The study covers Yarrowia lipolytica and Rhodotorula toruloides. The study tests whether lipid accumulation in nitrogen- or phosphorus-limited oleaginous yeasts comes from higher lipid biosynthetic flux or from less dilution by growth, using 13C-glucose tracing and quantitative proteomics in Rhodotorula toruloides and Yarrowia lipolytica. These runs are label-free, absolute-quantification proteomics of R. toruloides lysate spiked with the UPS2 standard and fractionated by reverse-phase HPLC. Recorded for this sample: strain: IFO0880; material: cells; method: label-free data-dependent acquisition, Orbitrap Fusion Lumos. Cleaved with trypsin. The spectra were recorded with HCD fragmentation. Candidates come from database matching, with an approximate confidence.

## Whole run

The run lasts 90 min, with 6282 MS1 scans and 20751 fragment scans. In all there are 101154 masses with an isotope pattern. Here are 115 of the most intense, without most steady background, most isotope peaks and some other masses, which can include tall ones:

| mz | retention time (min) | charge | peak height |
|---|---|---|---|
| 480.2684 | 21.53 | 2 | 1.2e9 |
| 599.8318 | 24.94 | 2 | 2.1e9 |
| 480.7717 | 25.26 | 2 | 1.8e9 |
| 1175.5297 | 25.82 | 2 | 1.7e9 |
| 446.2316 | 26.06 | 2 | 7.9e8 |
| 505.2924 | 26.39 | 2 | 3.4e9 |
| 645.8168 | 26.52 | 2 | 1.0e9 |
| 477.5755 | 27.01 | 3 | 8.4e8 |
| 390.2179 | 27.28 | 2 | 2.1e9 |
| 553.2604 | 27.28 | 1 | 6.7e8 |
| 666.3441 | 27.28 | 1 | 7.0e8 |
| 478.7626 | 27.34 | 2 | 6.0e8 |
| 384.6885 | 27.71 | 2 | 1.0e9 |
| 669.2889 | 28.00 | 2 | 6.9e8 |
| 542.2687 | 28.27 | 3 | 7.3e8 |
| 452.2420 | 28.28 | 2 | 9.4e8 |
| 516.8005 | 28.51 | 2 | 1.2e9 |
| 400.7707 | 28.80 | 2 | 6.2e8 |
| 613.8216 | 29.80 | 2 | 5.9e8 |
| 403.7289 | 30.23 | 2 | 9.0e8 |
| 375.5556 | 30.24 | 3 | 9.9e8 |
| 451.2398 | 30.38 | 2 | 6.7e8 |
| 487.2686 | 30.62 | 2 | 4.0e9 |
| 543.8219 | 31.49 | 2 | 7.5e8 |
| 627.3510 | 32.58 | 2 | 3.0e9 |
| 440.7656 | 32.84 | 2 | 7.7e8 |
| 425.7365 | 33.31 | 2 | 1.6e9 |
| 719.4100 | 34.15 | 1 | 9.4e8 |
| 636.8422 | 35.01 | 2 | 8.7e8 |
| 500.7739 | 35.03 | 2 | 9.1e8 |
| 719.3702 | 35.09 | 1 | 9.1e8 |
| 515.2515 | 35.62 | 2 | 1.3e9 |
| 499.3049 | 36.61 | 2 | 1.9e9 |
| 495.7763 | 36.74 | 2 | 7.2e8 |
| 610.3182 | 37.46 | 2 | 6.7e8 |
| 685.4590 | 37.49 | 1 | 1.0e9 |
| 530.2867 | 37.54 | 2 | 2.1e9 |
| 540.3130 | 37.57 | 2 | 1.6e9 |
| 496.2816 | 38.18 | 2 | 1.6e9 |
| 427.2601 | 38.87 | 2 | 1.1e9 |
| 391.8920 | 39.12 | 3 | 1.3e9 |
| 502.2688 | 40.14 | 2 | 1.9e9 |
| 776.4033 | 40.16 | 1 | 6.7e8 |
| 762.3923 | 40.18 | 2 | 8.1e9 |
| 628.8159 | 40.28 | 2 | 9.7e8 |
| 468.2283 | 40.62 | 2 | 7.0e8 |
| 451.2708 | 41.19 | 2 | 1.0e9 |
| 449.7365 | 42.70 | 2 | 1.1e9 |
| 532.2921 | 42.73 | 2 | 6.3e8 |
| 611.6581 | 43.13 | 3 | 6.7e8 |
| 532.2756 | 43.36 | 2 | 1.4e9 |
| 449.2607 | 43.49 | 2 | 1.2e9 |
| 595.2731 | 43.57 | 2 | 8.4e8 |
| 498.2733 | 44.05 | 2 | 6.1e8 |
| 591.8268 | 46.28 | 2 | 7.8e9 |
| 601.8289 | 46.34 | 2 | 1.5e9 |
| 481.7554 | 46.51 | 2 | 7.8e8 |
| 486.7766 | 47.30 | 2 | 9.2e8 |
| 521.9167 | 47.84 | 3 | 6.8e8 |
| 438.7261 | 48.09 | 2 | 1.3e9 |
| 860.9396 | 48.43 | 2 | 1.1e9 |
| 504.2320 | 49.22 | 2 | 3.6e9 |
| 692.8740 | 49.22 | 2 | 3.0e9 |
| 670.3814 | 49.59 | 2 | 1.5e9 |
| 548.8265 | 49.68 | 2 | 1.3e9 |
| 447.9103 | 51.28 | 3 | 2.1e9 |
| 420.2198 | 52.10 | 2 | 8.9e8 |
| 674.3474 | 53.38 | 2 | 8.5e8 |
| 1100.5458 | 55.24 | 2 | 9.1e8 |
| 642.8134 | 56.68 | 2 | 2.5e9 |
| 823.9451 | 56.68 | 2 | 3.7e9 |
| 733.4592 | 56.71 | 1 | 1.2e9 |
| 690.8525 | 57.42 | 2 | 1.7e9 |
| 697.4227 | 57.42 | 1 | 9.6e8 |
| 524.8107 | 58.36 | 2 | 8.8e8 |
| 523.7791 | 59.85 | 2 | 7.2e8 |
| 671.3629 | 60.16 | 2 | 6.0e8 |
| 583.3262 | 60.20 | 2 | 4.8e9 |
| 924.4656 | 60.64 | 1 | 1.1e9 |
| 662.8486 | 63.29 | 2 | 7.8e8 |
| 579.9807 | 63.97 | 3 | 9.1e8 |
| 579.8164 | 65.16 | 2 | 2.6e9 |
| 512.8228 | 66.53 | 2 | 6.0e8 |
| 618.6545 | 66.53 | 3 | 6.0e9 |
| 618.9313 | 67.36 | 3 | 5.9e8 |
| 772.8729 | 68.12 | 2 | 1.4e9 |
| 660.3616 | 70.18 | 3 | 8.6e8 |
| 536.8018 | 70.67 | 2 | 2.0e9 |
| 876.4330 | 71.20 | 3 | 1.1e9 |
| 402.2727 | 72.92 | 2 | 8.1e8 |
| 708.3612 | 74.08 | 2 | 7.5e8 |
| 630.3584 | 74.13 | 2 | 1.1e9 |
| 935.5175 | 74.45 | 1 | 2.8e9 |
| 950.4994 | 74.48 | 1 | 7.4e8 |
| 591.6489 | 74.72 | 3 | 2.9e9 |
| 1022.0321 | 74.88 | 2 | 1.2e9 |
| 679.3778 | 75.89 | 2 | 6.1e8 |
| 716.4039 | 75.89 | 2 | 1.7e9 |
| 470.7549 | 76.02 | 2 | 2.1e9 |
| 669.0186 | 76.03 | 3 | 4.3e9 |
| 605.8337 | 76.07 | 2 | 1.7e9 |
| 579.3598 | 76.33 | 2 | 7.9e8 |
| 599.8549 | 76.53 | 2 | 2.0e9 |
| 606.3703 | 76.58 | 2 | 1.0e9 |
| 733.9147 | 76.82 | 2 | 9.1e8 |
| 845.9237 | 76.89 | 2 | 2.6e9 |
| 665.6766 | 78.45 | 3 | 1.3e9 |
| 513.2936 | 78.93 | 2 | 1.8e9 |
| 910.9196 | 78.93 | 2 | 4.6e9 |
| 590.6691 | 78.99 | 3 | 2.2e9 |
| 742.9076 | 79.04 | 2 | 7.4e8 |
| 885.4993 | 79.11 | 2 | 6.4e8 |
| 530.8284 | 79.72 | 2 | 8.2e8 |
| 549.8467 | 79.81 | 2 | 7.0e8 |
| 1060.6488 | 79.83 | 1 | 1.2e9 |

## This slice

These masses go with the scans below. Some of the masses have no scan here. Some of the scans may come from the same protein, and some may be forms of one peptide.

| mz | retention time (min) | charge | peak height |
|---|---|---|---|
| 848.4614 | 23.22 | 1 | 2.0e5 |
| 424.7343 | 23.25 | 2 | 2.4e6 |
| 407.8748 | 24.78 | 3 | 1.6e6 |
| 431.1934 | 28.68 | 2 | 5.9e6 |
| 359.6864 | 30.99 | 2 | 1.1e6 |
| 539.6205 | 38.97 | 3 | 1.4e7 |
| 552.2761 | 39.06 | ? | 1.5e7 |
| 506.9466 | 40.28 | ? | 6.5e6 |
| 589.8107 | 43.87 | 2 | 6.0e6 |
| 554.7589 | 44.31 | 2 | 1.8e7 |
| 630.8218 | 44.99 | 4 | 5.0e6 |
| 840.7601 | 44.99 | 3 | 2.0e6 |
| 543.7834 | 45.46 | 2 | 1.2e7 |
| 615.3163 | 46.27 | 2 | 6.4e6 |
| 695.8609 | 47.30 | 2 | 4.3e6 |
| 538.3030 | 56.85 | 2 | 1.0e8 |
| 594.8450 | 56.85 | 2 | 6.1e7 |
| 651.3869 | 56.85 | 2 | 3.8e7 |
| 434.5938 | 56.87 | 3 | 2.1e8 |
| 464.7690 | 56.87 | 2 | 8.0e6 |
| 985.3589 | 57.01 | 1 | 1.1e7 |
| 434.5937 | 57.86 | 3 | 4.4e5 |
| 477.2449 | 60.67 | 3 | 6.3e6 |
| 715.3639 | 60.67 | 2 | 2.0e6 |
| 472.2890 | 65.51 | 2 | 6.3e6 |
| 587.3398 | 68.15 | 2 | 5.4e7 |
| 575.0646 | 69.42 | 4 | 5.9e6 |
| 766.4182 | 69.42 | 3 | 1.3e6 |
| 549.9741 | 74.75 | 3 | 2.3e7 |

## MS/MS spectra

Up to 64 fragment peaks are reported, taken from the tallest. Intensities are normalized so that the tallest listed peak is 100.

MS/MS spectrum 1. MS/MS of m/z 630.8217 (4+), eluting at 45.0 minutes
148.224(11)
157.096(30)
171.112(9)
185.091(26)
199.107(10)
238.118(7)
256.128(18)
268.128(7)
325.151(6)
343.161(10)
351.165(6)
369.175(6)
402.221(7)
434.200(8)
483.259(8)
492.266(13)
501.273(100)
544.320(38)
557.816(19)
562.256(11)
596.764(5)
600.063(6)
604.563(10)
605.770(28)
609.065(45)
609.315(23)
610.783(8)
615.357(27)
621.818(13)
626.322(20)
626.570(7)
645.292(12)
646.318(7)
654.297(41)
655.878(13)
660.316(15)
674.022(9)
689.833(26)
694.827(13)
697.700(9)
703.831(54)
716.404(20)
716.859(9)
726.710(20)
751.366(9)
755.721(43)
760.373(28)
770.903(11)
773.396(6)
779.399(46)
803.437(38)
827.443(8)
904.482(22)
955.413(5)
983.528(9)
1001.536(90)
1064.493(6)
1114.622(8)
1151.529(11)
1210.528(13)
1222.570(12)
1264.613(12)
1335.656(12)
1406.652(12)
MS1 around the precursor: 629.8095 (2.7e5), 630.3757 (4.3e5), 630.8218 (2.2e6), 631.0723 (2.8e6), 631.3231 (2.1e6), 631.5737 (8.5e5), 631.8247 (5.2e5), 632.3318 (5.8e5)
Peptide: SPASSAASAHLDDPVLPTSTAGSRPK, secure
Peak assignments:
y5	544.320
y6	615.357
y7	716.404
y8	803.437
y8²⁺	402.221
y9	904.482
y10	1001.536
y10²⁺	501.273
y11	1114.622
y11²⁺	557.816
y13²⁺	655.878
y15²⁺	770.903
y16²⁺	827.443
y20³⁺	674.022
y21³⁺	697.700
y22³⁺	726.710
y23³⁺	755.721
y24³⁺	779.399
y25⁴⁺	609.065
b2	185.091
b3	256.128
b4	343.161
b10²⁺	434.200
b13	1210.528
b13²⁺	605.770
b14²⁺	654.297
b15	1406.652
b15²⁺	703.831
b16²⁺	760.373
y10-H2O	983.528
y10-H2O²⁺	492.266
b3-H2O	238.118
b4-H2O	325.151
b13-H2O²⁺	596.764
b14-H2O²⁺	645.292
b15-H2O²⁺	694.827
b16-H2O²⁺	751.366
a2	157.096
p-H2O⁴⁺	626.322
p-NH3⁴⁺	626.570
internal-PT-CO	171.112
internal-PT	199.107
y25⁴⁺ 13C	609.315

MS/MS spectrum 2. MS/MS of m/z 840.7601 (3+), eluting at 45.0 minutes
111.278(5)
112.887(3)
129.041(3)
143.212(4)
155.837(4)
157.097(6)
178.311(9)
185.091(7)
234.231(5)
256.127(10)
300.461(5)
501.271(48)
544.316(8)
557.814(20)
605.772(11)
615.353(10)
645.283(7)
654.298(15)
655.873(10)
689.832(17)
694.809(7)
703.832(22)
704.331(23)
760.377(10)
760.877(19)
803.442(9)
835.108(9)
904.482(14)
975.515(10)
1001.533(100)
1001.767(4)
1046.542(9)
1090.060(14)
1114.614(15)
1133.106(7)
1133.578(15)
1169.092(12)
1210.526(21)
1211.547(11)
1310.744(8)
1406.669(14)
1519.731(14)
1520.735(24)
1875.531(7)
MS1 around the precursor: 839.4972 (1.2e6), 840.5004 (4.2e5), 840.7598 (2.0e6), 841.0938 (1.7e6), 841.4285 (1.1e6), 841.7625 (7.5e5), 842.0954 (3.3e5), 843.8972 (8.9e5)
The same neutral mass as scan 1, in a different charge state and at about the same time. Shared peaks include that scan's y6, y8, y9, y10, y10²⁺, y11, y11²⁺ and y13²⁺.
Peptide: SPASSAASAHLDDPVLPTSTAGSRPK, probable
Peak assignments:
y5	544.316
y6	615.353
y8	803.442
y9	904.482
y10	1001.533
y10²⁺	501.271
y11	1114.614
y11²⁺	557.814
y13	1310.744
y13²⁺	655.873
b2	185.091
b3	256.127
b13	1210.526
b13²⁺	605.772
b14²⁺	654.298
b15	1406.669
b15²⁺	703.832
b16	1519.731
b16²⁺	760.377
b14-H2O²⁺	645.283
a2	157.097
b15²⁺ 13C	704.331
b16²⁺ 13C	760.877
b16 13C	1520.735

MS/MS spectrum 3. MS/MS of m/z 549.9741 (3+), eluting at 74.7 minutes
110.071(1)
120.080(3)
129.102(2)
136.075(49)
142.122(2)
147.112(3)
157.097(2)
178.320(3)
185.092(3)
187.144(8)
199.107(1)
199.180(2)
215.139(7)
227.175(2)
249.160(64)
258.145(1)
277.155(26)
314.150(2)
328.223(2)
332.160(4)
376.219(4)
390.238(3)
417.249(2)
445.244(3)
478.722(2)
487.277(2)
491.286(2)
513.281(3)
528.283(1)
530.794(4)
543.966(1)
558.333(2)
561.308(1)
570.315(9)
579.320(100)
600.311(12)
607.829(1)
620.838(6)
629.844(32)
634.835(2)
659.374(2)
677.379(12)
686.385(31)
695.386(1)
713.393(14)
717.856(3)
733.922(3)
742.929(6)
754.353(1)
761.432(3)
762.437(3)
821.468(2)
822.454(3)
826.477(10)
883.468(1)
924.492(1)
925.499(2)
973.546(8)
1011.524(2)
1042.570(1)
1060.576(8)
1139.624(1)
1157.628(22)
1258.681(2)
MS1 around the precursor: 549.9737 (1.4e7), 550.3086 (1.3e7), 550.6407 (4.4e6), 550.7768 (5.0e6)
Peptide: YLLTPSFLLSHTQK, secure
Peak assignments:
y1	147.112
y3	376.219
y4	513.281
y5	600.311
y6	713.393
y7	826.477
y8	973.546
y8²⁺	487.277
y9	1060.576
y9²⁺	530.794
y10	1157.628
y10²⁺	579.320
y11	1258.681
y11²⁺	629.844
y12²⁺	686.385
y13²⁺	742.929
b2	277.155
b3	390.238
b4	491.286
y1-H2O	129.102
y2-NH3	258.145
y6-H2O	695.386
y9-H2O	1042.570
y10-H2O	1139.624
y10-H2O²⁺	570.315
y11-H2O²⁺	620.838
y12-H2O²⁺	677.379
y13-H2O²⁺	733.922
a2	249.160
p-H2O³⁺	543.966
internal-PS-CO	157.097
internal-PS	185.092
internal-LT-CO	187.144
internal-TP	199.107
internal-LL-CO	199.180
internal-LT	215.139
internal-LL	227.175
internal-PSF-H2O	314.150
internal-LLT	328.223
internal-PSF	332.160
internal-PSFL	445.244
internal-PSFLL	558.333
imm. H	110.071
imm. F	120.080
imm. Y	136.075

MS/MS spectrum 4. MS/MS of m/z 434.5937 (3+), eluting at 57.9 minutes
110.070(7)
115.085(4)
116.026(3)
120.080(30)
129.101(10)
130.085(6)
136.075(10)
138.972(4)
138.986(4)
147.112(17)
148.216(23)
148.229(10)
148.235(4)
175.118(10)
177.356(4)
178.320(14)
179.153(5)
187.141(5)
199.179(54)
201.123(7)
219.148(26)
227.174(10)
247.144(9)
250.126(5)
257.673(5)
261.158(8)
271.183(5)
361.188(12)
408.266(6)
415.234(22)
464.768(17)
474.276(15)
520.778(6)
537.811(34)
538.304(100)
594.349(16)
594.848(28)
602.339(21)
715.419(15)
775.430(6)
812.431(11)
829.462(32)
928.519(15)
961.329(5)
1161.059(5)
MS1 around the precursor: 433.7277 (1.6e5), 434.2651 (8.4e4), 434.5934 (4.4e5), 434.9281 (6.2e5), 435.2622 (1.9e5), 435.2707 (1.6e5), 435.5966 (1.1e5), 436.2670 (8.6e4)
Peptide: LLFVNLQGNRK, secure
Peak assignments:
y1	147.112
y4	474.276
y5	602.339
y6	715.419
y7	829.462
y7²⁺	415.234
y8	928.519
y8²⁺	464.768
y9²⁺	538.304
y10²⁺	594.848
b2	227.174
y1-H2O	129.101
y1-NH3	130.085
y7-NH3	812.431
a2	199.179
internal-FV-CO	219.148
internal-FV	247.144
internal-LF	261.158
internal-FVN	361.188
imm. F	120.080

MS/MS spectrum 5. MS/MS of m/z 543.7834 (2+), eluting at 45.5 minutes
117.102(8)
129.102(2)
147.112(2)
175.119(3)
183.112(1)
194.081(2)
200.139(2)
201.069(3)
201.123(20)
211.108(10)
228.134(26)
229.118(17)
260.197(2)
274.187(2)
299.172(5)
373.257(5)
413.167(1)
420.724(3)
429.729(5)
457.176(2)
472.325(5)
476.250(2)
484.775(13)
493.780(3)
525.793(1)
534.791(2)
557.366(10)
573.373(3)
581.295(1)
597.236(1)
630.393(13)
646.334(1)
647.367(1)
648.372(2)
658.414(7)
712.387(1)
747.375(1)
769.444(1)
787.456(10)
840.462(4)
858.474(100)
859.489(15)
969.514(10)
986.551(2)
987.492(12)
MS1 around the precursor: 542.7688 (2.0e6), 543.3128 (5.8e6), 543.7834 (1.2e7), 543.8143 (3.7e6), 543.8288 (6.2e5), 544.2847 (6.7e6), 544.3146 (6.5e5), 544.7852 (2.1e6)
Peptide: VEC(nem)GTVVVR, secure
Peak assignments:
y1	175.119
y2	274.187
y3	373.257
y4	472.325
y5	573.373
y6	630.393
y7²⁺	429.729
y8	987.492
b2	229.118
b3	457.176
y7-H2O²⁺	420.724
b2-H2O	211.108
b5-H2O	597.236
a2	201.123
Likely also present: VQAETPSLLK (2+), giving y1 147.112, b2 228.134, y2 260.197, b3 299.172, y5 557.366, y6 658.414, y7 787.456, y9 986.551

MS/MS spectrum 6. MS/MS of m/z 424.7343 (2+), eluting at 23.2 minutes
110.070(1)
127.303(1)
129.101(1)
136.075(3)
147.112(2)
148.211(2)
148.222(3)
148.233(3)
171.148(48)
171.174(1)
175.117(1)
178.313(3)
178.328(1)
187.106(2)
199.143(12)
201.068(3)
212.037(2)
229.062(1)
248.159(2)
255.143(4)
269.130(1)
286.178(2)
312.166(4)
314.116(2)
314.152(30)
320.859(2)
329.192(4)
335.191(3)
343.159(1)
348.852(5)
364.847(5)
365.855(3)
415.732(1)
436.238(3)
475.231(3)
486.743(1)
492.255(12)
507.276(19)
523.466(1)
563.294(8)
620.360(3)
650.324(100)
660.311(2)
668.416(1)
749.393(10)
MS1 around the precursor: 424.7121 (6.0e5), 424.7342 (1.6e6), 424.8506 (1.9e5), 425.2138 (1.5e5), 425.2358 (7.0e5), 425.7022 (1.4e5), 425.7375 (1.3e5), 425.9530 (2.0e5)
Peptide: VVSAYGPR, secure
Peak assignments:
y1	175.117
y3	329.192
y4	492.255
y5	563.294
y6	650.324
y7	749.393
b2	199.143
b3	286.178
y2-NH3	255.143
y3-NH3	312.166
y4-NH3	475.231
a2	171.148
p-H2O²⁺	415.732
internal-VS	187.106
imm. Y	136.075

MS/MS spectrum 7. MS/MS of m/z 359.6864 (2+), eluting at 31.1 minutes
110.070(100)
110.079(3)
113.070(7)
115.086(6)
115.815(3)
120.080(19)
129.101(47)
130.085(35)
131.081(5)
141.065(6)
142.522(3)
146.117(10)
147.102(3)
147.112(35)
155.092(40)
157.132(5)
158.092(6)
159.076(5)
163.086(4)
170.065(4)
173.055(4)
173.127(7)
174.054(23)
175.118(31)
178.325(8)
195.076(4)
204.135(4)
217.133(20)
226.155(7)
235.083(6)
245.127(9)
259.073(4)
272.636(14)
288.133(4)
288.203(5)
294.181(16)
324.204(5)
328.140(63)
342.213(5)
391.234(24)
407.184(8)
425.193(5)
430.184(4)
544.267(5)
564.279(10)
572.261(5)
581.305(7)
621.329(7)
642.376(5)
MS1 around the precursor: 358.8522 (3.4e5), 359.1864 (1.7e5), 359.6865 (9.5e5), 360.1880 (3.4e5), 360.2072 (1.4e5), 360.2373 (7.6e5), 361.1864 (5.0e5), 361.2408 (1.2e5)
Peptide: unknown

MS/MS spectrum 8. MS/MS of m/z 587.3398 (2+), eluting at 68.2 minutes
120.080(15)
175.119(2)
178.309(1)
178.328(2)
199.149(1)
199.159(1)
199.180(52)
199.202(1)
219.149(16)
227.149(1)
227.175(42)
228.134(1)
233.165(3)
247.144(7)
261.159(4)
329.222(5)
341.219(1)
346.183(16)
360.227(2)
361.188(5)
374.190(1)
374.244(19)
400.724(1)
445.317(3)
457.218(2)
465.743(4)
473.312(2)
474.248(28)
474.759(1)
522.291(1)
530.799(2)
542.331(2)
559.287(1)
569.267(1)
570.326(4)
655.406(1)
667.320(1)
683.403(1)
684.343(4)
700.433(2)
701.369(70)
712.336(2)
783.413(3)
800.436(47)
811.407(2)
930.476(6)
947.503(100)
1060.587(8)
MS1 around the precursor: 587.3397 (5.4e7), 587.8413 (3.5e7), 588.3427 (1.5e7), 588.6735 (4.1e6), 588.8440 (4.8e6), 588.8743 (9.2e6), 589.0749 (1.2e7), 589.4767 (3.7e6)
Against scan 4, this peptide measures about 128.09 Da lighter. Recurring here: scan 4's b2. Moved by the same mass, divided by the ion's charge: scan 4's y4 to 346.183 (y3 here), y7 to 701.369 (y6 here), y8 to 800.436 (y7 here), y8²⁺ to 400.724 (y7²⁺ here), y10²⁺ to 530.799 (y9²⁺ here).
Peptide: LLFVNLQGNR, secure
Peak assignments:
y1	175.119
y3	346.183
y6	701.369
y7	800.436
y7²⁺	400.724
y8	947.503
y9	1060.587
y9²⁺	530.799
b2	227.175
b3	374.244
b4	473.312
b6	700.433
y4-NH3	457.218
y6-NH3	684.343
y7-NH3	783.413
y8-NH3	930.476
y8-NH3²⁺	465.743
b5-NH3	570.326
a2	199.180
a4	445.317
internal-FV-CO	219.149
internal-NL	228.134
internal-LF-CO	233.165
internal-FV	247.144
internal-LF	261.159
internal-LFV	360.227
internal-FVN	361.188
imm. F	120.080

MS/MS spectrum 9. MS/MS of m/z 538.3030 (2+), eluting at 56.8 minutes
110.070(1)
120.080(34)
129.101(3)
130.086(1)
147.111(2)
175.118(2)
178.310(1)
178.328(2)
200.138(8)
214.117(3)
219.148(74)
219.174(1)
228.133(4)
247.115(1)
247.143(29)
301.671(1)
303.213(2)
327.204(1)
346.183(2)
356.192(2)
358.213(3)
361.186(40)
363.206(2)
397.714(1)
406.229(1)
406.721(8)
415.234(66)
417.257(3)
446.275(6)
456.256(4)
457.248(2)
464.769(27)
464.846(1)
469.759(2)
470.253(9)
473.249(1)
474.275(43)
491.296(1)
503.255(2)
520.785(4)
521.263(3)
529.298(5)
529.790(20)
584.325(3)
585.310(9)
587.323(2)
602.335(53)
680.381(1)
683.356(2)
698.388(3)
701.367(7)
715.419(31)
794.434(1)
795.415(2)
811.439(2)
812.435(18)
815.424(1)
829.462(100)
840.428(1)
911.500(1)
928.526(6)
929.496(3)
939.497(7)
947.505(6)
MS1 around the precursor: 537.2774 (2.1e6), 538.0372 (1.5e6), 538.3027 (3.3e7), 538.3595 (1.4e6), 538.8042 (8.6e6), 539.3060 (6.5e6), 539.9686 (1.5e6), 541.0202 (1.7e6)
Compared with scan 4, this peptide measures about 226.17 Da lighter. Recurring here: that scan's y1, y6, y7, y7²⁺, y8 and y8²⁺.
Peptide: FVNLQGNRK, secure
Peak assignments:
y1	147.111
y2	303.213
y3	417.257
y5²⁺	301.671
y6	715.419
y6²⁺	358.213
y7	829.462
y7²⁺	415.234
y8	928.526
y8²⁺	464.769
b2	247.143
b3	361.186
b4	474.275
b8	929.496
y1-H2O	129.101
y1-NH3	130.086
y6-NH3	698.388
y7-NH3	812.435
y7-NH3²⁺	406.721
b4-H2O	456.256
b4-NH3	457.248
a2	219.148
a4	446.275
p-H2O²⁺	529.298
p-NH3²⁺	529.790
internal-NL-CO	200.138
internal-VN	214.117
internal-NL	228.133
internal-VNL	327.204
internal-NLQ	356.192
imm. F	120.080

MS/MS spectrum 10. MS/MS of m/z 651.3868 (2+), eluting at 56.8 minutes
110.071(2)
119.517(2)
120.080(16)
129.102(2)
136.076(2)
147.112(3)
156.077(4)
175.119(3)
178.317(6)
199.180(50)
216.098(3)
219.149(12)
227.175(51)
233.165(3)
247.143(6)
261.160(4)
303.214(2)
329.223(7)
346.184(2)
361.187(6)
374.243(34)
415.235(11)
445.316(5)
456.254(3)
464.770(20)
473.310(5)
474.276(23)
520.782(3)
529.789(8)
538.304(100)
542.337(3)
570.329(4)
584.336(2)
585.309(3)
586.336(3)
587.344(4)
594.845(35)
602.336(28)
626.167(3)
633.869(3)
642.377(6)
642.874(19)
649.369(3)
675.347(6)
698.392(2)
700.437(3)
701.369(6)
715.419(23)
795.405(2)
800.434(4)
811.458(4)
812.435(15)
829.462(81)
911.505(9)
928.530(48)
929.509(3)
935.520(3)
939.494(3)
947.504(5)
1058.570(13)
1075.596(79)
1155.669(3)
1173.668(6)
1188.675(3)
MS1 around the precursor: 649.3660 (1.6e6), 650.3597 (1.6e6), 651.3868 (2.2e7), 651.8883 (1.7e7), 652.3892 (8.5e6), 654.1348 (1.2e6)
The same neutral mass as scan 4, in a different charge state. The peaks in common include scan 4's y5, y6, y7, y7²⁺, y8, y8²⁺, y9²⁺ and y10²⁺.
Peptide: LLFVNLQGNRK, secure
Peak assignments:
y1	147.112
y2	303.214
y4	474.276
y5	602.336
y6	715.419
y7	829.462
y7²⁺	415.235
y8	928.530
y8²⁺	464.770
y9	1075.596
y9²⁺	538.304
y10	1188.675
y10²⁺	594.845
b2	227.175
b3	374.243
b4	473.310
b6	700.437
b10	1155.669
y1-H2O	129.102
y5-NH3	585.309
y6-NH3	698.392
y7-NH3	812.435
y8-NH3	911.505
y8-NH3²⁺	456.254
y9-NH3	1058.570
y9-NH3²⁺	529.789
y10-NH3²⁺	586.336
b5-NH3	570.329
a2	199.180
a4	445.316
p-H2O²⁺	642.377
p-NH3²⁺	642.874
internal-FV-CO	219.149
internal-LF-CO	233.165
internal-FV	247.143
internal-LF	261.160
internal-FVN	361.187
imm. F	120.080

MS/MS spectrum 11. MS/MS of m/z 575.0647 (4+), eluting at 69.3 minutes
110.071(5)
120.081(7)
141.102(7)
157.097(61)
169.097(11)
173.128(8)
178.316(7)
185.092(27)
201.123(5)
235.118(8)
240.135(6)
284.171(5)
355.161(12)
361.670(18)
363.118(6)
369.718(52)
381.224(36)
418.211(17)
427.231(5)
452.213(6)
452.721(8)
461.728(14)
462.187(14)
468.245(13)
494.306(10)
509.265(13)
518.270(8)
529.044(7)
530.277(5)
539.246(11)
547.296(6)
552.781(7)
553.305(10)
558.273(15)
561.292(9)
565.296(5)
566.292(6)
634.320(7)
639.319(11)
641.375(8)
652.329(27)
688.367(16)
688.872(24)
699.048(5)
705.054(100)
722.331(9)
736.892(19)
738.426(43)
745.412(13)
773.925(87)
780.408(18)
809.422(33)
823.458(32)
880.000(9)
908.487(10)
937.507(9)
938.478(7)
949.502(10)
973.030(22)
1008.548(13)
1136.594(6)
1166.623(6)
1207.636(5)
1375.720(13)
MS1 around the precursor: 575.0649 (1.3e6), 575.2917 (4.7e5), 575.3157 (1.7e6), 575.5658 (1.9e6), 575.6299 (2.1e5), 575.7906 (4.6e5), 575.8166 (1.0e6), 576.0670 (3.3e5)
Peptide: SPPAADLVGLGRPAAADPFLPHK, secure
Peak assignments:
y2	284.171
y3	381.224
y4	494.306
y5	641.375
y6	738.426
y6²⁺	369.718
y7²⁺	427.231
y13²⁺	688.872
y14²⁺	745.412
y15²⁺	773.925
y16²⁺	823.458
y17²⁺	880.000
y18²⁺	937.507
y19²⁺	973.030
y20²⁺	1008.548
y21³⁺	705.054
y21⁴⁺	529.044
y22⁴⁺	553.305
b2	185.092
b6	539.246
b7	652.329
b17²⁺	780.408
y14-NH3²⁺	736.892
b7-H2O	634.320
a2	157.097
internal-PA-CO	141.102
internal-PA	169.097
internal-PH	235.118
internal-PAA	240.135
internal-PAAD	355.161
internal-PPAAD	452.213
internal-PAADL	468.245
internal-PPAADL	565.296
imm. H	110.071
imm. F	120.081

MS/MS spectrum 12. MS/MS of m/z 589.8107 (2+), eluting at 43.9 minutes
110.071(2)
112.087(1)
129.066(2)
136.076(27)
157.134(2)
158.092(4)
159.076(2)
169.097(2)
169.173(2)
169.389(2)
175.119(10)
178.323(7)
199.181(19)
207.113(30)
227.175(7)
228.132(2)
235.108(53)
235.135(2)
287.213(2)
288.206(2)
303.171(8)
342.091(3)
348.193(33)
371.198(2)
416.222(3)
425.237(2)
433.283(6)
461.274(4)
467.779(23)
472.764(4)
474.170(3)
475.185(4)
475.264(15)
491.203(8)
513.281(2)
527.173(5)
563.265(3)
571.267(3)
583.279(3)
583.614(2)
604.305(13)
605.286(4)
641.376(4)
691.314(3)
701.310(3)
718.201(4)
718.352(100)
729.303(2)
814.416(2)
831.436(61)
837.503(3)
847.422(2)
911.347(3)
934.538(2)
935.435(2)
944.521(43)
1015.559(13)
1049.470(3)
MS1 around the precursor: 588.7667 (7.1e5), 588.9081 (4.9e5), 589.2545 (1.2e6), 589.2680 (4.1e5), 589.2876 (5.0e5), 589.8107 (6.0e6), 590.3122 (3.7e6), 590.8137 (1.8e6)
Peptide: FSIISAEQQR, probable
Peak assignments:
y1	175.119
y6	718.352
y7	831.436
y7²⁺	416.222
y8	944.521
y8²⁺	472.764
b2	235.108
b3	348.193
b4	461.274
y1-NH3	158.092
y7-NH3	814.416
a2	207.113
a4	433.283
internal-SA	159.076
internal-II-CO	199.181
internal-II	227.175
imm. R-NH3	112.087

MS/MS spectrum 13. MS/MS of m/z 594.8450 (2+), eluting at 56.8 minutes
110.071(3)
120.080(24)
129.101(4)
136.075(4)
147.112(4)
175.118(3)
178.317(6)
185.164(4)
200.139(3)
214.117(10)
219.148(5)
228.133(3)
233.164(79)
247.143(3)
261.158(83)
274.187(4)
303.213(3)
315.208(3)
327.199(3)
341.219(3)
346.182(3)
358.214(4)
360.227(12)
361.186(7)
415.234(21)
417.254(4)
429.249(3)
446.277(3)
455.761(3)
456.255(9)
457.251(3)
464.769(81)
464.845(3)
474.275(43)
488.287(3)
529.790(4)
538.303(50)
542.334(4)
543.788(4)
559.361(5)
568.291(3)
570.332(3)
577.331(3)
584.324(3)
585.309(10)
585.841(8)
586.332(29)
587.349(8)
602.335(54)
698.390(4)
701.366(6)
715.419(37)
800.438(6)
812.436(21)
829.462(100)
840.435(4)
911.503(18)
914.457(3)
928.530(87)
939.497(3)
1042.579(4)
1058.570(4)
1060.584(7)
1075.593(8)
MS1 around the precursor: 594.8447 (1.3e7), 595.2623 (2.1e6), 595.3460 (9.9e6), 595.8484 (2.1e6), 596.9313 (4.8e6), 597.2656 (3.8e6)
Against scan 10, the neutral mass is about 113.08 Da lighter. The two peak together, so the shorter may have broken off the longer in the ion source. Recurring here: scan 10's y2, y5, y7, y7²⁺, y8, y8²⁺, y9 and y9²⁺. Moved by the same mass: that scan's b3 to 261.158 (b2 here), b4 to 360.227 (b3 here), b6 to 587.349 (b5 here), b10 to 1042.579 (b9 here).
Peptide: LFVNLQGNRK, secure
Peak assignments:
y1	147.112
y2	303.213
y3	417.254
y5	602.335
y6²⁺	358.214
y7	829.462
y7²⁺	415.234
y8	928.530
y8²⁺	464.769
y9	1075.593
y9²⁺	538.303
b2	261.158
b3	360.227
b4	474.275
b5	587.349
b6	715.419
b9	1042.579
y1-H2O	129.101
y5-NH3	585.309
y7-NH3	812.436
y8-NH3	911.503
y9-NH3	1058.570
y9-NH3²⁺	529.790
b4-H2O	456.255
b5-NH3	570.332
b6-NH3	698.390
a2	233.164
a4	446.277
a5	559.361
p-H2O²⁺	585.841
p-NH3²⁺	586.332
internal-NL-CO	200.139
internal-VN	214.117
internal-FV-CO	219.148
internal-NL	228.133
internal-FV	247.143
internal-FVN	361.186
imm. F	120.080

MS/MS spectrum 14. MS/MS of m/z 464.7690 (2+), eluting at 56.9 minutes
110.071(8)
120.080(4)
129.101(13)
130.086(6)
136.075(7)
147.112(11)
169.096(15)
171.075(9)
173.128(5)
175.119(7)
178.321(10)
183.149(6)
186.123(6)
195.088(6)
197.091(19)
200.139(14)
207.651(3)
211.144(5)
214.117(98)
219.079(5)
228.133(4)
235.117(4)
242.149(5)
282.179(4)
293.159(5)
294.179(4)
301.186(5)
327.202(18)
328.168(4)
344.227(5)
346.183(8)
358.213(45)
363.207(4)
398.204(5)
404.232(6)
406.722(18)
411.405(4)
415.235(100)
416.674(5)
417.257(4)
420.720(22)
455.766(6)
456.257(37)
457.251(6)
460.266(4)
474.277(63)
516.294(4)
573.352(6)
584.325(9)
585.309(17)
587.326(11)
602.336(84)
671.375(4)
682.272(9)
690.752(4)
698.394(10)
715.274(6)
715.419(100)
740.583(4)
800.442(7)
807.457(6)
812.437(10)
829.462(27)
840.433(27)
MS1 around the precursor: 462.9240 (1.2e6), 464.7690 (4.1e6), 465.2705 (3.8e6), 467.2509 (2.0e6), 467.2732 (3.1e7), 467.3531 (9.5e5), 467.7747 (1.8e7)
Compared with scan 9, the neutral mass is about 147.07 Da lighter. The two peak together, so the shorter may have broken off the longer in the ion source. Shared peaks include that scan's y1, y3, y6, y6²⁺, y7 and y7²⁺. Moved by the same mass: that scan's b3 to 214.117 (b2 here), b4 to 327.202 (b3 here).
Peptide: VNLQGNRK, secure
Peak assignments:
y1	147.112
y3	417.257
y4	474.277
y5	602.336
y6	715.419
y6²⁺	358.213
y7	829.462
y7²⁺	415.235
b2	214.117
b3	327.202
y1-H2O	129.101
y1-NH3	130.086
y4-NH3	457.251
y5-NH3	585.309
y5-NH3²⁺	293.159
y6-NH3	698.394
y7-NH3	812.437
y7-NH3²⁺	406.722
b2-NH3	197.091
a2	186.123
p-H2O²⁺	455.766
p-NH3²⁺	456.257
internal-NL-CO	200.139
internal-NL	228.133
internal-LQ	242.149

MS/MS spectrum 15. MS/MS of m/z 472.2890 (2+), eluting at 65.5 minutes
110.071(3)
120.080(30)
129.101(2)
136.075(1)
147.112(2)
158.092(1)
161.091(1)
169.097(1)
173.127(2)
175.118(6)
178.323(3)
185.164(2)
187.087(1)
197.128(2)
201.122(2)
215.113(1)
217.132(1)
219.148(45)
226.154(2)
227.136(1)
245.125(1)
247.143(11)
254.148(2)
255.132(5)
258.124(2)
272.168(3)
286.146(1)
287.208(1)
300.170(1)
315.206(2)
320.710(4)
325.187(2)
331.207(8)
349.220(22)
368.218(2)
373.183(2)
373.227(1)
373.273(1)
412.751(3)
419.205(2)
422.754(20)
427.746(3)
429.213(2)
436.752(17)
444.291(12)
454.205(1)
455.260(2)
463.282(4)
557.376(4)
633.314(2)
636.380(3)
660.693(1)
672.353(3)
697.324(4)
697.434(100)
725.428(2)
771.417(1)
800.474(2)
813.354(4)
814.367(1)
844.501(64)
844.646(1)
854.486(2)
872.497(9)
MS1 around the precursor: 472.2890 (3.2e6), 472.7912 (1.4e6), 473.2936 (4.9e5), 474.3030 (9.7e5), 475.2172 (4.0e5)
Peptide: unknown

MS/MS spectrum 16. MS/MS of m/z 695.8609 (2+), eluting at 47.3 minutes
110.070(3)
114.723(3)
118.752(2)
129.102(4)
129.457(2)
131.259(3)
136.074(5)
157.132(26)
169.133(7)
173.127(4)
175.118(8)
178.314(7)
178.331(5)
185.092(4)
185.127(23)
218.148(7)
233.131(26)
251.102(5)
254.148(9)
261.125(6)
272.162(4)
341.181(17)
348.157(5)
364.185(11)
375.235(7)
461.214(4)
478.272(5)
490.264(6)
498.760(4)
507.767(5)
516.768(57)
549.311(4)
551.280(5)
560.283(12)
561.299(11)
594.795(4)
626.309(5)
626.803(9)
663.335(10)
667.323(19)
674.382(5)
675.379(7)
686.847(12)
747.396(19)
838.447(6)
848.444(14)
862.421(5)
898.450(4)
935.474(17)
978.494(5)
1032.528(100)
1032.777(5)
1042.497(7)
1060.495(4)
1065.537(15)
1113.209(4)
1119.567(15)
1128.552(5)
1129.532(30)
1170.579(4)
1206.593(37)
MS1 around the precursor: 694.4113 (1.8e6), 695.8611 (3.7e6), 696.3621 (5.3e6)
Peptide: ALSSPSTGSLDSIR, secure
Peak assignments:
y1	175.118
y3	375.235
y4	490.264
y7	747.396
y8	848.444
y9	935.474
y10	1032.528
y10²⁺	516.768
y11	1119.567
y11²⁺	560.283
y12	1206.593
b2	185.127
b3	272.162
y10-H2O²⁺	507.767
y11-H2O²⁺	551.280
y12-H2O²⁺	594.795
b3-H2O	254.148
b4-H2O	341.181
b7-H2O	626.309
a2	157.132
p-H2O²⁺	686.847
internal-SP	185.092

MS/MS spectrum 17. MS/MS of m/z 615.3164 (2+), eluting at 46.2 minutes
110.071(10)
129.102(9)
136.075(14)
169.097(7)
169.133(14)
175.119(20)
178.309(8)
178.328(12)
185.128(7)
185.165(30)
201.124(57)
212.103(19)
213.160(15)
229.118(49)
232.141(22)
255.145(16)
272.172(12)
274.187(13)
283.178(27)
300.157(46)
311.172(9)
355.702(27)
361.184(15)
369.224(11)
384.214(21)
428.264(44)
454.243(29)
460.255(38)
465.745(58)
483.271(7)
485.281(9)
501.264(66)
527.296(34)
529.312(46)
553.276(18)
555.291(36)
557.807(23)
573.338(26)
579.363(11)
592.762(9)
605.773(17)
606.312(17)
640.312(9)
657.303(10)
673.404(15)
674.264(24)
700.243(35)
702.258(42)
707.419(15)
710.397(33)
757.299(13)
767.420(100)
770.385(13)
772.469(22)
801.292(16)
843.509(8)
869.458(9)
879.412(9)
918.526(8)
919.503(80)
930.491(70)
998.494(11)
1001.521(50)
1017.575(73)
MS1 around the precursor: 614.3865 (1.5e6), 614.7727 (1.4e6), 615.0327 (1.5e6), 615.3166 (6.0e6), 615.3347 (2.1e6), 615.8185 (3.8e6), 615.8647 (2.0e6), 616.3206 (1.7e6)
Peptide: DLAYGHLVEGR, secure
Peak assignments:
y1	175.119
y2	232.141
y3	361.184
y4	460.255
y5	573.338
y6	710.397
y6²⁺	355.702
y7	767.420
y7²⁺	384.214
y8	930.491
y8²⁺	465.745
y9	1001.521
y9²⁺	501.264
y10²⁺	557.807
b2	229.118
b3	300.157
b6	657.303
b7	770.385
b8	869.458
b9	998.494
a2	201.124
p-H2O²⁺	606.312
internal-LA	185.128
internal-LV-CO	185.165
internal-LV	213.160
imm. H	110.071
imm. Y	136.075

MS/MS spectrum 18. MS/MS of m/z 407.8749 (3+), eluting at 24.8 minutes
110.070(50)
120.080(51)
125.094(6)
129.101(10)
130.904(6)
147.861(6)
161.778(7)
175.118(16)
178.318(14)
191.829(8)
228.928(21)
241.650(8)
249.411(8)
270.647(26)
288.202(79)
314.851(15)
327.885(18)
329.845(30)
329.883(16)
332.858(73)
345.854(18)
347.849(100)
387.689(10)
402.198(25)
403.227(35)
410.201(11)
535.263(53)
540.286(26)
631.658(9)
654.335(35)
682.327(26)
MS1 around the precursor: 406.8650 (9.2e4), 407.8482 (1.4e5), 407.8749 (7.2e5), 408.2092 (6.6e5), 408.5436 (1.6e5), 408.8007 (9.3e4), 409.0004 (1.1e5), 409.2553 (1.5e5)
Peptide: RYTNFHDIR, secure
Peak assignments:
y1	175.118
y2	288.202
y3	403.227
y4	540.286
y4²⁺	270.647
b4	535.263
b5	682.327
a5	654.335
p-NH3³⁺	402.198
imm. H	110.070
imm. F	120.080

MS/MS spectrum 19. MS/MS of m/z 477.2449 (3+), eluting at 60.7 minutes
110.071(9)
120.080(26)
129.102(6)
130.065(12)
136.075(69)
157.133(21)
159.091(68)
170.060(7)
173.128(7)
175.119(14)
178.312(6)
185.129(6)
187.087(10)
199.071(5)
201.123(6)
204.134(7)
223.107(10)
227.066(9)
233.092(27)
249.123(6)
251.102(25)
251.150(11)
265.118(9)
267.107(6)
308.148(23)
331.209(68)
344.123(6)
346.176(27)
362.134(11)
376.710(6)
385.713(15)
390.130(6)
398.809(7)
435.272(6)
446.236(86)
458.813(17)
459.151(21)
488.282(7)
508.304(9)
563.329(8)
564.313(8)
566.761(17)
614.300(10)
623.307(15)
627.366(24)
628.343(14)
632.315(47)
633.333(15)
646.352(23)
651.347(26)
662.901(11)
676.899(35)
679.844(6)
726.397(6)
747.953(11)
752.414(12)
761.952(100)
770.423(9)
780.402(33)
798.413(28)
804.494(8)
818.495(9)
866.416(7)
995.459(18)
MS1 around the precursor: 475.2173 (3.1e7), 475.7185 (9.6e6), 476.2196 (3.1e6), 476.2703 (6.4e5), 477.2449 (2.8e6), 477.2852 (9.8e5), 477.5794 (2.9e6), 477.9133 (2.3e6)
Peptide: ALIHESFWDGVR, secure
Peak assignments:
y1	175.119
y3	331.209
y4	446.236
y5	632.315
y7	866.416
y8	995.459
y9²⁺	566.761
y10²⁺	623.307
y11²⁺	679.844
b2	185.129
b4	435.272
b5	564.313
b6	651.347
b7	798.413
y5-H2O	614.300
y5-NH3²⁺	308.148
b6-H2O	633.333
b7-H2O	780.402
a2	157.133
a7	770.423
internal-IH	251.150
internal-HE	267.107
imm. H	110.071
imm. F	120.080
imm. W	159.091

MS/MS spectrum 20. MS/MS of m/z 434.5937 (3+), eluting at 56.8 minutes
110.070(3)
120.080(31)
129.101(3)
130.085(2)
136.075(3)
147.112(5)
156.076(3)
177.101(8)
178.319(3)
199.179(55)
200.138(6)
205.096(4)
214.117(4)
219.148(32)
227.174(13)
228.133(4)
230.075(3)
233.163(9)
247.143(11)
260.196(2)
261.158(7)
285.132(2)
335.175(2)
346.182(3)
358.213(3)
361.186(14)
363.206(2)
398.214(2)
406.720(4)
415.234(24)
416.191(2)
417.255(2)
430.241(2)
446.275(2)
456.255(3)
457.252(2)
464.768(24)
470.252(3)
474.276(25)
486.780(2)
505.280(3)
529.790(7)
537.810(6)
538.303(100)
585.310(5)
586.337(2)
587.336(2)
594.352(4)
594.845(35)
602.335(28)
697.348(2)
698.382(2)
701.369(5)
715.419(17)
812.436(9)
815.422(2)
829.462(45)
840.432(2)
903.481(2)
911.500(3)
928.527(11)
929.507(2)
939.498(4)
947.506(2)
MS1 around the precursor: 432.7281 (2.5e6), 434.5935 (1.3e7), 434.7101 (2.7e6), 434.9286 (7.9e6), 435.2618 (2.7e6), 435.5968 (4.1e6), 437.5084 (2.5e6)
Same precursor as scan 4. The peaks in common include scan 4's y5, y6, y7, y7²⁺, y8, y8²⁺, y9²⁺ and y10²⁺.
Peptide: LLFVNLQGNRK, secure
Peak assignments:
y1	147.112
y3	417.255
y4	474.276
y5	602.335
y6	715.419
y6²⁺	358.213
y7	829.462
y7²⁺	415.234
y8	928.527
y8²⁺	464.768
y9²⁺	538.303
y10²⁺	594.845
b2	227.174
y1-H2O	129.101
y1-NH3	130.085
y4-NH3	457.252
y5-NH3	585.310
y7-NH3	812.436
y7-NH3²⁺	406.720
y8-NH3	911.500
y8-NH3²⁺	456.255
y9-NH3²⁺	529.790
a2	199.179
internal-NL-CO	200.138
internal-VN	214.117
internal-FV-CO	219.148
internal-NL	228.133
internal-LF-CO	233.163
internal-FV	247.143
internal-LF	261.158
internal-FVN	361.186
imm. F	120.080

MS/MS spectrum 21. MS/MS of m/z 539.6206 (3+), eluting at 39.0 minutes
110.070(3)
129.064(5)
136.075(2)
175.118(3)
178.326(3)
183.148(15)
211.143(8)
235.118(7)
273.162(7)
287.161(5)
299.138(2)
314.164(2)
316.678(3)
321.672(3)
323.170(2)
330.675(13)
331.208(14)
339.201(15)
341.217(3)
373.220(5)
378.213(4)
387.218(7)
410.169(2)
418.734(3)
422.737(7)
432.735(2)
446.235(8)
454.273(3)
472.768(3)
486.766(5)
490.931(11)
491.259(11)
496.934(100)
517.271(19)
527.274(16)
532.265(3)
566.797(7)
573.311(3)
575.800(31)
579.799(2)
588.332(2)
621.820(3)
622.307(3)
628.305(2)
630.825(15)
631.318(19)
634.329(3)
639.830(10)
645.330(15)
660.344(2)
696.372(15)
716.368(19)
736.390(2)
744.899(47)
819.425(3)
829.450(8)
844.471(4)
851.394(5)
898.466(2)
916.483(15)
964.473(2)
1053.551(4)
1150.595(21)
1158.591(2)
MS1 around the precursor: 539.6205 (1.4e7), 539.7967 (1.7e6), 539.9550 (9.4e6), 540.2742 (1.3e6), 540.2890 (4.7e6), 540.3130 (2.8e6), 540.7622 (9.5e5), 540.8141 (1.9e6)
Peptide: GAPLQPHSLAQADGVR, secure
Peak assignments:
y1	175.118
y3	331.208
y4	446.235
y5	517.271
y6	645.330
y6²⁺	323.170
y7	716.368
y8	829.450
y9	916.483
y10	1053.551
y10²⁺	527.274
y11	1150.595
y11²⁺	575.800
y12²⁺	639.830
y13²⁺	696.372
y14²⁺	744.899
y14³⁺	496.934
b2	129.064
b4	339.201
b10²⁺	486.766
y6-NH3	628.305
y6-H2O²⁺	314.164
y9-H2O	898.466
y11-H2O²⁺	566.797
y12-H2O²⁺	630.825
y12-NH3²⁺	631.318
y14-NH3²⁺	736.390
internal-PL-CO	183.148
internal-PL	211.143
internal-PH	235.118
internal-PLQPH	573.311
internal-PHSLAQ	634.329
internal-PLQPHS	660.344
imm. H	110.070

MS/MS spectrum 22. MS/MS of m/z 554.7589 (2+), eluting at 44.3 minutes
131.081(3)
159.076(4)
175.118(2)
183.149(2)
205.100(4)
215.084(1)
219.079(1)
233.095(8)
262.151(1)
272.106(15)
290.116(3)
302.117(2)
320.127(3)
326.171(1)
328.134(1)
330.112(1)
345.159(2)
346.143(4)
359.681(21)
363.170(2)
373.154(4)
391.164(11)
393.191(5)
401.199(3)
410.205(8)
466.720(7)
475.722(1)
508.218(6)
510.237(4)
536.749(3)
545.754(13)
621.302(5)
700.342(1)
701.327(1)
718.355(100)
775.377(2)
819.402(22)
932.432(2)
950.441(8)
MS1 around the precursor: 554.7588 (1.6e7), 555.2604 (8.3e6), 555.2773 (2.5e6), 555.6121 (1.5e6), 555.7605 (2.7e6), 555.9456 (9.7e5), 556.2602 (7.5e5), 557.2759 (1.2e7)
Peptide: ASMTPIDMSR, secure
Peak assignments:
y1	175.118
y2	262.151
y3	393.191
y4	508.218
y5	621.302
y6	718.355
y6²⁺	359.681
y7	819.402
y7²⁺	410.205
y8	950.441
y8²⁺	475.722
b2	159.076
b3	290.116
b4	391.164
y6-H2O	700.342
y6-NH3	701.327
y7-H2O²⁺	401.199
y8-H2O	932.432
y8-H2O²⁺	466.720
y9-H2O²⁺	510.237
b3-H2O	272.106
b4-H2O	373.154
a2	131.081
a4	363.170
p-H2O²⁺	545.754
internal-MT-CO	205.100
internal-MT-H2O	215.084
internal-SM	219.079
internal-MT	233.095
internal-SMT-H2O	302.117
internal-SMT	320.127
internal-PID	326.171

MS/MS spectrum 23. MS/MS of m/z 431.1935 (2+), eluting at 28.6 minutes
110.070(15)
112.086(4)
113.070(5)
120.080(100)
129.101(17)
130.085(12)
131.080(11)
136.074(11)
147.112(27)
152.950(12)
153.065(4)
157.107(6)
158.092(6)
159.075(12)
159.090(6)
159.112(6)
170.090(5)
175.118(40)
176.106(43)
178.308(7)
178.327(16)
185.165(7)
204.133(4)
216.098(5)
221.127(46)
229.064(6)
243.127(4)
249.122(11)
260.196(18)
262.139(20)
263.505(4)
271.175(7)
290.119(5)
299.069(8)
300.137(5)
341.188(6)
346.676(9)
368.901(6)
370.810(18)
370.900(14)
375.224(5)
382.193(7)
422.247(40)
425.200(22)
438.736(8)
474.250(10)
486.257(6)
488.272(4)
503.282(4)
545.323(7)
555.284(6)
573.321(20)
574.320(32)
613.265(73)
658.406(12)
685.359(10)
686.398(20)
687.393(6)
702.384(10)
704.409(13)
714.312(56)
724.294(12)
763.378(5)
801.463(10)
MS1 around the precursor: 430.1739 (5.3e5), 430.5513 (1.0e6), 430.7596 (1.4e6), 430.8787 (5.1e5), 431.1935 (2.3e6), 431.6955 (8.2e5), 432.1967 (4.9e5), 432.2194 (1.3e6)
Peptide: FTGMYDK, favoured
Peak assignments:
y1	147.112
y2	262.139
y3	425.200
y5	613.265
y6	714.312
b2	249.122
y1-H2O	129.101
y1-NH3	130.085
a2	221.127
imm. F	120.080
imm. Y	136.074

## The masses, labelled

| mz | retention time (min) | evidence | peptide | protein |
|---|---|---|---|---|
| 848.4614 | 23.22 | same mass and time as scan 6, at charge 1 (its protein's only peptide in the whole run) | VVSAYGPR | BY PROTMAP: gi|472581146|gb|EMS18895.1| MFS transporter, monocarboxylic acid transporter [Rhodosporidium toruloides NP11] gi|647402791|emb|CDR48992.1| RHTO0S22e00804g1_1 [Rhodosporidium toruloides] (A0A0K3CQQ4) (rests on one peptide) |
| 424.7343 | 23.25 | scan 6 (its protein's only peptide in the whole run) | VVSAYGPR | BY PROTMAP: gi|472581146|gb|EMS18895.1| MFS transporter, monocarboxylic acid transporter [Rhodosporidium toruloides NP11] gi|647402791|emb|CDR48992.1| RHTO0S22e00804g1_1 [Rhodosporidium toruloides] (A0A0K3CQQ4) (rests on one peptide) |
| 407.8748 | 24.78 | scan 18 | RYTNFHDIR | Large ribosomal subunit protein mL44 (A0A0K3CD55) |
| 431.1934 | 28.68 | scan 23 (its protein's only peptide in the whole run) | FTGMYDK (uncertain) | Nucleolar protein 9 (A0A0K3CAQ7), if the peptide is right (rests on one peptide) |
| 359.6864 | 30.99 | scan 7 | unlabelled | - |
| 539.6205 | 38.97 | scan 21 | GAPLQPHSLAQADGVR | Enhancer of mRNA-decapping protein 3 (A0A0K3CFM4) |
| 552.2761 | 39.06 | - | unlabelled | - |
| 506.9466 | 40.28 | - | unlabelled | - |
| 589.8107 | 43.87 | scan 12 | FSIISAEQQR | non-specific serine/threonine protein kinase (A0A371CBW5) |
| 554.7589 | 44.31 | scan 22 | ASMTPIDMSR | Enhancer of mRNA-decapping protein 3 (A0A0K3CFM4) |
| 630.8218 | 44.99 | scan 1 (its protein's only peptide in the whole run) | SPASSAASAHLDDPVLPTSTAGSRPK | BZIP domain-containing protein (A0A2T0A1H0) (rests on one peptide) |
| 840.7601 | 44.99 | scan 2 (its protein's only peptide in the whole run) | SPASSAASAHLDDPVLPTSTAGSRPK | BZIP domain-containing protein (A0A2T0A1H0) (rests on one peptide) |
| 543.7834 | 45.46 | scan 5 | VEC(nem)GTVVVR | Small nuclear ribonucleoprotein G (A0A511K889) |
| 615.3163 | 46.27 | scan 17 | DLAYGHLVEGR | Large ribosomal subunit protein mL44 (A0A0K3CD55) |
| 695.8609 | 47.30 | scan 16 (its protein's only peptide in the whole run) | ALSSPSTGSLDSIR | FGENESH: predicted gene_15.147 protein (A0A0K3CRA3) (rests on one peptide) |
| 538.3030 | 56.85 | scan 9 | FVNLQGNRK | Small nuclear ribonucleoprotein G (A0A511K889) |
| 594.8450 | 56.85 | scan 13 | LFVNLQGNRK | Small nuclear ribonucleoprotein G (A0A511K889) |
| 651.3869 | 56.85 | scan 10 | LLFVNLQGNRK | Small nuclear ribonucleoprotein G (A0A511K889) |
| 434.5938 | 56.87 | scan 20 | LLFVNLQGNRK | Small nuclear ribonucleoprotein G (A0A511K889) |
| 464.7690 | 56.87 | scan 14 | VNLQGNRK | Small nuclear ribonucleoprotein G (A0A511K889) |
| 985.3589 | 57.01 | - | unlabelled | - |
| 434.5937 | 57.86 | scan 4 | LLFVNLQGNRK | Small nuclear ribonucleoprotein G (A0A511K889) |
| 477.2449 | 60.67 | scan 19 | ALIHESFWDGVR | Large ribosomal subunit protein mL44 (A0A0K3CD55) |
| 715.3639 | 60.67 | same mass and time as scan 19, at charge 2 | ALIHESFWDGVR | Large ribosomal subunit protein mL44 (A0A0K3CD55) |
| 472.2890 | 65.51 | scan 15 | unlabelled | - |
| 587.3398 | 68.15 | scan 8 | LLFVNLQGNR | Small nuclear ribonucleoprotein G (A0A511K889) |
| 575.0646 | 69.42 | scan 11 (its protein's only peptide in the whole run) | SPPAADLVGLGRPAAADPFLPHK | BY PROTMAP: gi|472580778|gb|EMS18551.1| FMN binding oxidoreductase [Rhodosporidium toruloides NP11] gi|647399814|emb|CDR44782.1| RHTO0S10e00386g1_1 [Rhodosporidium toruloides] (A0A0K3C9C6) (rests on one peptide) |
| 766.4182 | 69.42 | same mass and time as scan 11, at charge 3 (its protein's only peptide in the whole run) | SPPAADLVGLGRPAAADPFLPHK | BY PROTMAP: gi|472580778|gb|EMS18551.1| FMN binding oxidoreductase [Rhodosporidium toruloides NP11] gi|647399814|emb|CDR44782.1| RHTO0S10e00386g1_1 [Rhodosporidium toruloides] (A0A0K3C9C6) (rests on one peptide) |
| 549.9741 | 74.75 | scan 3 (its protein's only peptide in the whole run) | YLLTPSFLLSHTQK | RHTO0S11e06282g1_1 (A0A061B7M6) (rests on one peptide) |

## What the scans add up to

- Scans 4, 5, 8, 9, 10, 13, 14 and 20: 6 peptides of Small nuclear ribonucleoprotein G (Rt10032_c01g0213, A0A511K889). These scans cover residues 16-26 and 54-62 of its 76 residues.
- Scans 17, 18 and 19: 3 peptides of Large ribosomal subunit protein mL44 (FGENESH: predicted gene_4.149, A0A0K3CD55). These scans cover residues 171-182, 199-207 and 297-307 of its 510 residues.
- Scans 21 and 22: 2 peptides of Enhancer of mRNA-decapping protein 3 (FGENESH: predicted gene_6.145, A0A0K3CFM4). These scans cover residues 73-88 and 245-254 of its 560 residues.